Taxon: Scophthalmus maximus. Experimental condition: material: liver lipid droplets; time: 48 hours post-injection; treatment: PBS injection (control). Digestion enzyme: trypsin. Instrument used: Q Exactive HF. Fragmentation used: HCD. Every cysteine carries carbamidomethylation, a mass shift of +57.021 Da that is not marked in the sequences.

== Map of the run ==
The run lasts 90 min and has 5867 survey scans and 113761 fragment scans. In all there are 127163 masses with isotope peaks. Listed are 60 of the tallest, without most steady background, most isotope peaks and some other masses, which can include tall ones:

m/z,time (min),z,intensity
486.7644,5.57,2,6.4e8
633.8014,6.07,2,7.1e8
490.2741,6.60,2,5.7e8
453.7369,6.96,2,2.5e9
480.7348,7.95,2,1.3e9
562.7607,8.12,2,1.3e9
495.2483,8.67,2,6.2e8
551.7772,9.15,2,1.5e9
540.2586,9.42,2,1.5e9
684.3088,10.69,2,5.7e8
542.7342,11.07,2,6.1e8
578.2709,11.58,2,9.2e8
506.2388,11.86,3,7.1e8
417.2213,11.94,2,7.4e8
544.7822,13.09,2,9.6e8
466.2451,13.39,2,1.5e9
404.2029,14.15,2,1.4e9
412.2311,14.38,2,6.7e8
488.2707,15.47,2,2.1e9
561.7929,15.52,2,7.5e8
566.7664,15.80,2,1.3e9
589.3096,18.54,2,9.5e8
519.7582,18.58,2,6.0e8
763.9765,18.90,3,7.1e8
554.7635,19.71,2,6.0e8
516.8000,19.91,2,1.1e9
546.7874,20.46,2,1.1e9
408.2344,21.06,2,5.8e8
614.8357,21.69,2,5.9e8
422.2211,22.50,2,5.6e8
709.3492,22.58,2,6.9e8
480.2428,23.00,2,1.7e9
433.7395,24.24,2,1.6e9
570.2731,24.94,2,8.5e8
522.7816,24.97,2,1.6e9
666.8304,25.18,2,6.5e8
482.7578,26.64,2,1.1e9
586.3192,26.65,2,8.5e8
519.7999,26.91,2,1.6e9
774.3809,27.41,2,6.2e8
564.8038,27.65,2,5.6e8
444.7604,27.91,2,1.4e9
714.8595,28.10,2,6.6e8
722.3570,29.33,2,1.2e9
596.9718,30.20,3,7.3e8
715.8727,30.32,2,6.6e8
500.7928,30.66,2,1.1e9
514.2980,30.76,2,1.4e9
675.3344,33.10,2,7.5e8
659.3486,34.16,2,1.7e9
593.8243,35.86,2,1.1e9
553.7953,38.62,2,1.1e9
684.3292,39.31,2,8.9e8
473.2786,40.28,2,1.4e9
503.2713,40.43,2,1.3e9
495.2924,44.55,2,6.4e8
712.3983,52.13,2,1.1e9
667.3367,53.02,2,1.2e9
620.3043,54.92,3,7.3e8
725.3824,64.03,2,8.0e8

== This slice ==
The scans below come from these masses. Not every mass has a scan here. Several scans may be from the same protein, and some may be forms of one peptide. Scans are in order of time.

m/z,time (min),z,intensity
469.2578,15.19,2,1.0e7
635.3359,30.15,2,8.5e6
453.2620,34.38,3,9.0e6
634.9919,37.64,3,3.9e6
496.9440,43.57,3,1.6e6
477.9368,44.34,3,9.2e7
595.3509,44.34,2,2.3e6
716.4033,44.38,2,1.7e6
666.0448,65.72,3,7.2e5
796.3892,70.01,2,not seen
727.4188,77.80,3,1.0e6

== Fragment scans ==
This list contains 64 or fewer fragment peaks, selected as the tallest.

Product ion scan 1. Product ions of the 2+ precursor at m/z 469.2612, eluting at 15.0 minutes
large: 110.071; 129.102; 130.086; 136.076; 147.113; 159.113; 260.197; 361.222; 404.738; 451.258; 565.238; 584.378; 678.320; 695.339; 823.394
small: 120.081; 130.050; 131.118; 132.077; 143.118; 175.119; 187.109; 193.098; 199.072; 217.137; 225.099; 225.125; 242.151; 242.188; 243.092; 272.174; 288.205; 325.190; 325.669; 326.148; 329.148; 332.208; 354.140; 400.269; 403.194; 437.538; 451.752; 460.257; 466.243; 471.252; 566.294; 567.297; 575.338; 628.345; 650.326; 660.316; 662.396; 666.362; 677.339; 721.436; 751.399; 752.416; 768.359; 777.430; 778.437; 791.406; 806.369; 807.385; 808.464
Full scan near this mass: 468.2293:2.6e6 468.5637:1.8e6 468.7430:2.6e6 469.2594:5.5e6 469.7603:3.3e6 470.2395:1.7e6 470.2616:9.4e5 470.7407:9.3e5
Sequence: (+42.01)-SSHNPLLK
Probability correct: 0.99
Other possibilities: none close
Peak labels: 147.113 y_1, 260.197 y_2, 584.378 y_5, 721.436 y_6, 361.222 y_6^2, 808.464 y_7, 404.738 y_7^2, 130.050 b_1, 354.140 b_3, 565.238 b_5, 678.320 b_6, 791.406 b_7, 129.102 y_1-H2O, 130.086 y_1-NH3, 242.188 y_2-H2O, 199.072 b_2-H2O, 660.316 b_6-H2O, 326.148 a_3, 650.326 a_6, 460.257 p-H2O^2, 225.099 internal SH, 110.071 imm. H

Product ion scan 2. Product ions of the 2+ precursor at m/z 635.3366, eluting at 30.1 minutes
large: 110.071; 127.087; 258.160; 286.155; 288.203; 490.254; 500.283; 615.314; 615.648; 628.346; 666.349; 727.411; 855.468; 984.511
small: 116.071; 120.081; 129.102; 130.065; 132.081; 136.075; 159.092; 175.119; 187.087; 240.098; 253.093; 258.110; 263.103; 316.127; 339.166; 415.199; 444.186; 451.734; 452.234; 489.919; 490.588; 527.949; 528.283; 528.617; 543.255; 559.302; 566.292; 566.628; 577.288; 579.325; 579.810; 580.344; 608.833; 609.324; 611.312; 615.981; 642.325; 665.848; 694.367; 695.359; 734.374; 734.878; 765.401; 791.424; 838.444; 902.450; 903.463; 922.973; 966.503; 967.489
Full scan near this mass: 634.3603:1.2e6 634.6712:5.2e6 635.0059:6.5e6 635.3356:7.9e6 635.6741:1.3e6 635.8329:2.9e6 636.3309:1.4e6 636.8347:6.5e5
Sequence: VWEQVQPDLR
Probability correct: 0.99
Other possibilities: none close
Peak labels: 175.119 y_1, 288.203 y_2, 500.283 y_4, 628.346 y_5, 727.411 y_6, 855.468 y_7, 984.511 y_8, 286.155 b_2, 415.199 b_3, 543.255 b_4, 642.325 b_5, 611.312 y_5-NH3, 838.444 y_7-NH3, 966.503 y_8-H2O, 967.489 y_8-NH3, 577.288 y_9-NH3^2, 258.160 a_2, 240.098 internal EQ-H2O, 258.110 internal EQ, 316.127 internal WE, 444.186 internal WEQ, 159.092 imm. W

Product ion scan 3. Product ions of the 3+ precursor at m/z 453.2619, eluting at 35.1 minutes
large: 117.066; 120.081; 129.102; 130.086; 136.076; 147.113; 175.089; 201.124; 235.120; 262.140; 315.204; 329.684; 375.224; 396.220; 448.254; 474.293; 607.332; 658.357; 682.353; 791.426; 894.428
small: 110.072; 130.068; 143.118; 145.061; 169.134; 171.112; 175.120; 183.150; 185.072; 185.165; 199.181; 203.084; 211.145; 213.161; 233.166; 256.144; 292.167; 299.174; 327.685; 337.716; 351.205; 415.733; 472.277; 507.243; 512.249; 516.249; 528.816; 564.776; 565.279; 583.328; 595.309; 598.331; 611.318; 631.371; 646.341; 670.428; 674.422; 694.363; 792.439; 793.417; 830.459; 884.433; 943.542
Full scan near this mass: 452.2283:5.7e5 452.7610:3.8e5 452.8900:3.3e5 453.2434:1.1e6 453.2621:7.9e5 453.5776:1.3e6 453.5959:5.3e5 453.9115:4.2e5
Sequence: MAVLLCNLKPAK
Probability correct: 0.99
Other possibilities: none close
Peak labels: 147.113 y_1, 315.204 y_3, 670.428 y_6, 830.459 y_7, 415.733 y_7^2, 943.542 y_8, 472.277 y_8^2, 528.816 y_9^2, 203.084 b_2, 129.102 y_1-H2O, 130.086 y_1-NH3, 201.124 y_2-NH3, 175.089 a_2

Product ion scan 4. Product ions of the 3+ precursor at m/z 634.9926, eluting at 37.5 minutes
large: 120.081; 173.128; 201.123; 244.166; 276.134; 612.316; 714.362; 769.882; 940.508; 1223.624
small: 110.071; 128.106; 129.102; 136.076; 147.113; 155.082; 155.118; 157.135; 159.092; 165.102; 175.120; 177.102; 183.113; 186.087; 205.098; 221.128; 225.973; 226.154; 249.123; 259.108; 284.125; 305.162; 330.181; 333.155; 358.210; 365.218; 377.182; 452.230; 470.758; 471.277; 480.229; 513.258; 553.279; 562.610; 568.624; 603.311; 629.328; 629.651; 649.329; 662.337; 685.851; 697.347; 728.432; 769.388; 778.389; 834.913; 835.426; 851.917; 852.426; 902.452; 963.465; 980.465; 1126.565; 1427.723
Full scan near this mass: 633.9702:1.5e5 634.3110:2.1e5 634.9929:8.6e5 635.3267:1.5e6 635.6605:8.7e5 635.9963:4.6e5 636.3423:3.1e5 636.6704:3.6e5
Sequence: VTFQGFPGEPDKELNPK
Probability correct: 0.99
Other possibilities: none close
Peak labels: 147.113 y_1, 244.166 y_2, 358.210 y_3, 728.432 y_6, 940.508 y_8, 470.758 y_8^2, 1126.565 y_10, 1223.624 y_11, 612.316 y_11^2, 685.851 y_12^2, 1427.723 y_13, 714.362 y_13^2, 778.389 y_14^2, 851.917 y_15^2, 902.452 y_16^2, 201.123 b_2, 963.465 b_9, 129.102 y_1-H2O, 226.154 y_2-H2O, 603.311 y_11-H2O^2, 769.388 y_14-H2O^2, 769.882 y_14-NH3^2, 183.113 b_2-H2O, 330.181 b_3-H2O, 662.337 b_6-H2O, 173.128 a_2, 155.082 internal PG, 177.102 internal GF-CO, 186.087 internal QG, 205.098 internal GF, 221.128 internal TF-CO, 249.123 internal TF, 276.134 internal FQ, 284.125 internal PGE, 333.155 internal FQG, 377.182 internal TFQ, 697.347 internal PDKELN, 120.081 imm. F, 852.426 y_15^2 M+1

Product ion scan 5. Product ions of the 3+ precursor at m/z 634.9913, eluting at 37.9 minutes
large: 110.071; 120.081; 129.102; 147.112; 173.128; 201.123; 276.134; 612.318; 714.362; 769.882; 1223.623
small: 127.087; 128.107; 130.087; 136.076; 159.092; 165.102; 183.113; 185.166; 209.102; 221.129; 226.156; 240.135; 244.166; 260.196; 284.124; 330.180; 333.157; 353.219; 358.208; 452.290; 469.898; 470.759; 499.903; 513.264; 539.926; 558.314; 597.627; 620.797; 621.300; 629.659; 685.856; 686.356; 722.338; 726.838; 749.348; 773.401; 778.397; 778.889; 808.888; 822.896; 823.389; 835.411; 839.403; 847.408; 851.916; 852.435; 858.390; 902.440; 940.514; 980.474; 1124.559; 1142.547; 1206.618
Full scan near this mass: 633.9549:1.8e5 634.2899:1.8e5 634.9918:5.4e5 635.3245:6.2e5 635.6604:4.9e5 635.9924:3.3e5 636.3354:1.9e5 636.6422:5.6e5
The same precursor as scan 4 and at about the same time. The peaks in common include that scan's y_8^2, y_11, y_11^2, y_12^2, y_13^2, y_14^2, y_15^2 and y_16^2.
Sequence: VTFQGFPGEPDKELNPK
Probability correct: 0.99
Other possibilities: none close
Peak labels: 147.112 y_1, 244.166 y_2, 358.208 y_3, 940.514 y_8, 470.759 y_8^2, 1223.623 y_11, 612.318 y_11^2, 685.856 y_12^2, 714.362 y_13^2, 778.397 y_14^2, 851.916 y_15^2, 902.440 y_16^2, 201.123 b_2, 129.102 y_1-H2O, 130.087 y_1-NH3, 226.156 y_2-H2O, 1206.618 y_11-NH3, 769.882 y_14-NH3^2, 183.113 b_2-H2O, 330.180 b_3-H2O, 173.128 a_2, 276.134 internal FQ, 284.124 internal PGE, 333.157 internal FQG, 120.081 imm. F, 686.356 y_12^2 M+1

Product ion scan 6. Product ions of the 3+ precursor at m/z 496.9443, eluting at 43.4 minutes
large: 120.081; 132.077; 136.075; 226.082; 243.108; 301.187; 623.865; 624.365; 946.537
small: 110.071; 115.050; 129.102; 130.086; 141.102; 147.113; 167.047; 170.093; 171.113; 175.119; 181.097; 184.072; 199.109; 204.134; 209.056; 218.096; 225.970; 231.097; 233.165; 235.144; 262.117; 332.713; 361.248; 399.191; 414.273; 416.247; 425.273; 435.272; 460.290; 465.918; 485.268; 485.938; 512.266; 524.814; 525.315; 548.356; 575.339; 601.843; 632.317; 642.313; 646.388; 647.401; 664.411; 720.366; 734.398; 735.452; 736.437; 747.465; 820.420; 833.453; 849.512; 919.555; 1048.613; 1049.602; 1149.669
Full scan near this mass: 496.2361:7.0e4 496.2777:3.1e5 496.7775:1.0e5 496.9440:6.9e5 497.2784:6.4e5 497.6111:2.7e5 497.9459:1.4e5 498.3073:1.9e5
Sequence: none found

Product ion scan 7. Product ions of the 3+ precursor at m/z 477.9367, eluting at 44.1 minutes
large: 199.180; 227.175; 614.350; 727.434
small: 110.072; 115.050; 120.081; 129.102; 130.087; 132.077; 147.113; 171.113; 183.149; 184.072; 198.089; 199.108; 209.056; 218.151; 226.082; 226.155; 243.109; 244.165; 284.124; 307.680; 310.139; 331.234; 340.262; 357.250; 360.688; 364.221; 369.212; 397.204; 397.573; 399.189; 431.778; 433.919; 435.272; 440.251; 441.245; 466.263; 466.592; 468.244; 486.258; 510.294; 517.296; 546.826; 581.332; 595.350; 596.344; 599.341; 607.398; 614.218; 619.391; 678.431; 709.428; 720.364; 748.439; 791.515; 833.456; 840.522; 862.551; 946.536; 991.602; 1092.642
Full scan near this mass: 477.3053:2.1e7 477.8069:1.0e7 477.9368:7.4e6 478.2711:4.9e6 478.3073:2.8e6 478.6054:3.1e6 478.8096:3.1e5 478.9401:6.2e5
Sequence: NQPTEALAHLLPK
Probability correct: 0.90
Other possibilities: none close
Peak labels: 147.113 y_1, 244.165 y_2, 357.250 y_3, 607.398 y_5, 678.431 y_6, 791.515 y_7, 862.551 y_8, 431.778 y_8^2, 991.602 y_9, 1092.642 y_10, 546.826 y_10^2, 595.350 y_11^2, 243.109 b_2, 129.102 y_1-H2O, 130.087 y_1-NH3, 226.155 y_2-H2O, 226.082 b_2-NH3, 110.072 imm. H

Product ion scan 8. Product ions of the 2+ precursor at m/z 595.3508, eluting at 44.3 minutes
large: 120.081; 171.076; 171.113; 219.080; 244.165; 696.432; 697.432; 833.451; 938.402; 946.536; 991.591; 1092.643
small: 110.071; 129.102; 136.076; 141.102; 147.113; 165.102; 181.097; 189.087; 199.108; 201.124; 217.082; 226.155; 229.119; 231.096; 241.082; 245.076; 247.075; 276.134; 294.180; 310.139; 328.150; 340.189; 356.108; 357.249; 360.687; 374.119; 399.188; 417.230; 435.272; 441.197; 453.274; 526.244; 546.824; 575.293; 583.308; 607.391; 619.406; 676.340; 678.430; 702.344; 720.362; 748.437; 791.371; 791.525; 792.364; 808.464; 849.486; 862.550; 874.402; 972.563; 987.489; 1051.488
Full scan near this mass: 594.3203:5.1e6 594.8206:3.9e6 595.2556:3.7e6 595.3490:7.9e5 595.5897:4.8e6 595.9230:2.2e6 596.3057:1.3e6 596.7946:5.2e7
Against scan 7, this peptide measures about 242.10 Da lighter. The two peak together, so the shorter may have broken off the longer in the ion source. The peaks in common include that scan's y_2, y_3, y_5, y_6, y_8, y_9, y_10 and y_10^2.
Sequence: PTEALAHLLPK
Probability correct: 0.99
Other possibilities: none close
Peak labels: 147.113 y_1, 244.165 y_2, 357.249 y_3, 607.391 y_5, 678.430 y_6, 862.550 y_8, 991.591 y_9, 1092.643 y_10, 546.824 y_10^2, 199.108 b_2, 328.150 b_3, 399.188 b_4, 583.308 b_6, 720.362 b_7, 360.687 b_7^2, 833.451 b_8, 417.230 b_8^2, 946.536 b_9, 129.102 y_1-H2O, 226.155 y_2-H2O, 181.097 b_2-H2O, 310.139 b_3-H2O, 171.113 a_2, 435.272 internal LAHL, 110.071 imm. H

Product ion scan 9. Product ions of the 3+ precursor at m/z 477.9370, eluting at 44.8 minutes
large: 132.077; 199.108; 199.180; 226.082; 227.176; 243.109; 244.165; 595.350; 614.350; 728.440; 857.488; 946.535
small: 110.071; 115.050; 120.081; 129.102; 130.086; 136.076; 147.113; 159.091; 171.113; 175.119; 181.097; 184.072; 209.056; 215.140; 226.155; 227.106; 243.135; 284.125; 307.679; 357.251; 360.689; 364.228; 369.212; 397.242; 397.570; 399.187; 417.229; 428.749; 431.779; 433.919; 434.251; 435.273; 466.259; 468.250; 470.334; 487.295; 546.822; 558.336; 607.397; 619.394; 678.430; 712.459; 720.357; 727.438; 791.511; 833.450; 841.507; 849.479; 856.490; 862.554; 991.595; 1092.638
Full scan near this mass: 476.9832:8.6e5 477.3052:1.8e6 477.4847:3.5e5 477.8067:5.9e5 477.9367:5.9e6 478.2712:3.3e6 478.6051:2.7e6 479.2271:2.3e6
Same precursor as scan 7. Recurring here: scan 7's y_6, y_7, y_8, y_8^2, y_9, y_10, y_10^2 and y_11^2.
Sequence: NQPTEALAHLLPK
Probability correct: 0.99
Other possibilities: none close
Peak labels: 147.113 y_1, 244.165 y_2, 357.251 y_3, 470.334 y_4, 607.397 y_5, 678.430 y_6, 791.511 y_7, 862.554 y_8, 431.779 y_8^2, 991.595 y_9, 1092.638 y_10, 546.822 y_10^2, 595.350 y_11^2, 243.109 b_2, 129.102 y_1-H2O, 130.086 y_1-NH3, 226.155 y_2-H2O, 487.295 y_9-H2O^2, 226.082 b_2-NH3, 399.187 internal PTEA, 435.273 internal LAHL, 110.071 imm. H

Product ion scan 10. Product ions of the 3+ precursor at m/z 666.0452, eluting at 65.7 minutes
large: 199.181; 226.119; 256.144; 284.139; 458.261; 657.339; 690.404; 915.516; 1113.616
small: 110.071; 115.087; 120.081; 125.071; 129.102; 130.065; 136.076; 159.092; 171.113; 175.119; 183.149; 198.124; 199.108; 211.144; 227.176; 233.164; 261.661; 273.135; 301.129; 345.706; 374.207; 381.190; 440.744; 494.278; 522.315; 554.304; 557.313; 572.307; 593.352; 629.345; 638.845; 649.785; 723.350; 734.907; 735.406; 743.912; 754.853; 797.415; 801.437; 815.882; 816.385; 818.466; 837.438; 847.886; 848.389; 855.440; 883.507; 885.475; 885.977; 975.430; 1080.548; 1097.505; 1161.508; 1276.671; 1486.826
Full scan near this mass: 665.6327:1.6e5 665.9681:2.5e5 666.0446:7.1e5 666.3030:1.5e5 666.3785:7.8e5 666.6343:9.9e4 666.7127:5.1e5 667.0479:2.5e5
Sequence: ILPWPLYPTPQPAPLHR
Probability correct: 0.99
Other possibilities: none close
Peak labels: 175.119 y_1, 522.315 y_4, 261.661 y_4^2, 593.352 y_5, 690.404 y_6, 345.706 y_6^2, 818.466 y_7, 915.516 y_8, 458.261 y_8^2, 1113.616 y_10, 557.313 y_10^2, 1276.671 y_11, 638.845 y_11^2, 1486.826 y_13, 743.912 y_13^2, 885.475 y_15^2, 227.176 b_2, 883.507 b_7, 801.437 y_7-NH3, 734.907 y_13-H2O^2, 735.406 y_13-NH3^2, 199.181 a_2, 171.113 internal PT-CO, 183.149 internal LP-CO, 198.124 internal PQ-CO, 199.108 internal PT, 211.144 internal LP, 226.119 internal PQ, 256.144 internal PW-CO, 284.139 internal PW, 374.207 internal PLY, 381.190 internal PWP, 494.278 internal LPWP, 572.307 internal PLYPT, 657.339 internal PWPLY, 110.071 imm. H, 136.076 imm. Y, 159.092 imm. W, 885.977 y_15^2 M+1

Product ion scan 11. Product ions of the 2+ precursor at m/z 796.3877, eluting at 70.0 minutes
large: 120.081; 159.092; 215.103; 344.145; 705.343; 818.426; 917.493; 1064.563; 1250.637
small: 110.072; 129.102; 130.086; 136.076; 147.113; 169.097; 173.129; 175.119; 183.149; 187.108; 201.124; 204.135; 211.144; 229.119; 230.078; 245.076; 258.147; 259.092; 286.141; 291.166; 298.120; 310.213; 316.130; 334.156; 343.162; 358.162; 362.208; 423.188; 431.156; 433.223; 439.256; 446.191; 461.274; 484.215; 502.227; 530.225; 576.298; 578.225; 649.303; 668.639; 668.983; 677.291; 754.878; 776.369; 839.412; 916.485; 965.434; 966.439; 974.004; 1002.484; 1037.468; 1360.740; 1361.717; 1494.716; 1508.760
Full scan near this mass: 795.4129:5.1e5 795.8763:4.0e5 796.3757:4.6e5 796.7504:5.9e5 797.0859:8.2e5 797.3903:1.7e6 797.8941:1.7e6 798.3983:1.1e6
Sequence: unknown

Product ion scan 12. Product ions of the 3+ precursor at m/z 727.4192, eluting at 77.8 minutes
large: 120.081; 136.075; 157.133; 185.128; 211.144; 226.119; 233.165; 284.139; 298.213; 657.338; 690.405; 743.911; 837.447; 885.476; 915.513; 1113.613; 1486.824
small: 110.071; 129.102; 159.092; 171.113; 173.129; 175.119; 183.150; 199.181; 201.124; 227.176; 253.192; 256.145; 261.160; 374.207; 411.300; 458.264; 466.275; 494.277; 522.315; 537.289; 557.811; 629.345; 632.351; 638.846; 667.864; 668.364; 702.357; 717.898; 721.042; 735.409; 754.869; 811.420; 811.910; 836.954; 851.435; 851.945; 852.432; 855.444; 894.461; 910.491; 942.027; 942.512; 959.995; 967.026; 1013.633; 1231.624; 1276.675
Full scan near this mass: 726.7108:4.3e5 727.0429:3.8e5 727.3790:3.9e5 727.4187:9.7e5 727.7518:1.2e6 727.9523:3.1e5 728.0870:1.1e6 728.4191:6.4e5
Compared with scan 10, this peptide measures about 184.12 Da heavier. The peaks in common include scan 10's y_8, y_8^2, y_10, y_11, y_11^2, y_13, y_13^2 and y_15^2. Moved by the same mass: that scan's b_2 to 411.300 (b_4 here).
Sequence: ALILPWPLYPTPQPAPLHR
Probability correct: 0.99
Other possibilities: none close
Peak labels: 175.119 y_1, 522.315 y_4, 690.405 y_6, 915.513 y_8, 458.264 y_8^2, 1113.613 y_10, 1276.675 y_11, 638.846 y_11^2, 1486.824 y_13, 743.911 y_13^2, 836.954 y_14^2, 885.476 y_15^2, 942.027 y_16^2, 185.128 b_2, 298.213 b_3, 411.300 b_4, 735.409 y_13-NH3^2, 157.133 a_2, 183.150 internal LP-CO, 199.181 internal LI-CO, 211.144 internal LP, 226.119 internal PQ, 227.176 internal LI, 256.145 internal PW-CO, 284.139 internal PW, 374.207 internal PLY, 494.277 internal LPWP, 657.338 internal PWPLY, 110.071 imm. H, 136.075 imm. Y, 159.092 imm. W

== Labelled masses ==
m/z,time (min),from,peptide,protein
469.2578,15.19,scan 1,(+42.01)-SSHNPLLK,Putative aminoacyl tRNA synthase complex-interacting multifunctional protein 1 (A0A2U9BN16)
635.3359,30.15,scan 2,VWEQVQPDLR,Putative aminoacyl tRNA synthase complex-interacting multifunctional protein 1 (A0A2U9BN16)
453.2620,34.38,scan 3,MAVLLCNLKPAK,Putative aminoacyl tRNA synthase complex-interacting multifunctional protein 1 (A0A2U9BN16)
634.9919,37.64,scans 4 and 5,VTFQGFPGEPDKELNPK,Putative aminoacyl tRNA synthase complex-interacting multifunctional protein 1 (A0A2U9BN16)
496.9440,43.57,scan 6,unassigned,-
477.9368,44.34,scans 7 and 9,NQPTEALAHLLPK,ATP6
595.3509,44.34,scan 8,PTEALAHLLPK,ATP6
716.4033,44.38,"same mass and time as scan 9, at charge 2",NQPTEALAHLLPK,ATP6
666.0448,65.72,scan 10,ILPWPLYPTPQPAPLHR,ATP6
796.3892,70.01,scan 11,unassigned,-
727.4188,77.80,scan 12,ALILPWPLYPTPQPAPLHR,ATP6

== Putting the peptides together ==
- Scans 1, 2, 3, 4 and 5: 4 peptides of Putative aminoacyl tRNA synthase complex-interacting multifunctional protein 1 (SMAX5B_011402, A0A2U9BN16). These scans cover residues 11-18, 211-222, 256-272 and 275-284 of its 317 residues.
- Scans 7, 8, 9, 10 and 12: 4 peptides of ATP synthase subunit a (ATP6, C7S7B1). These scans cover residues 23-41 and 124-136 of its 231 residues.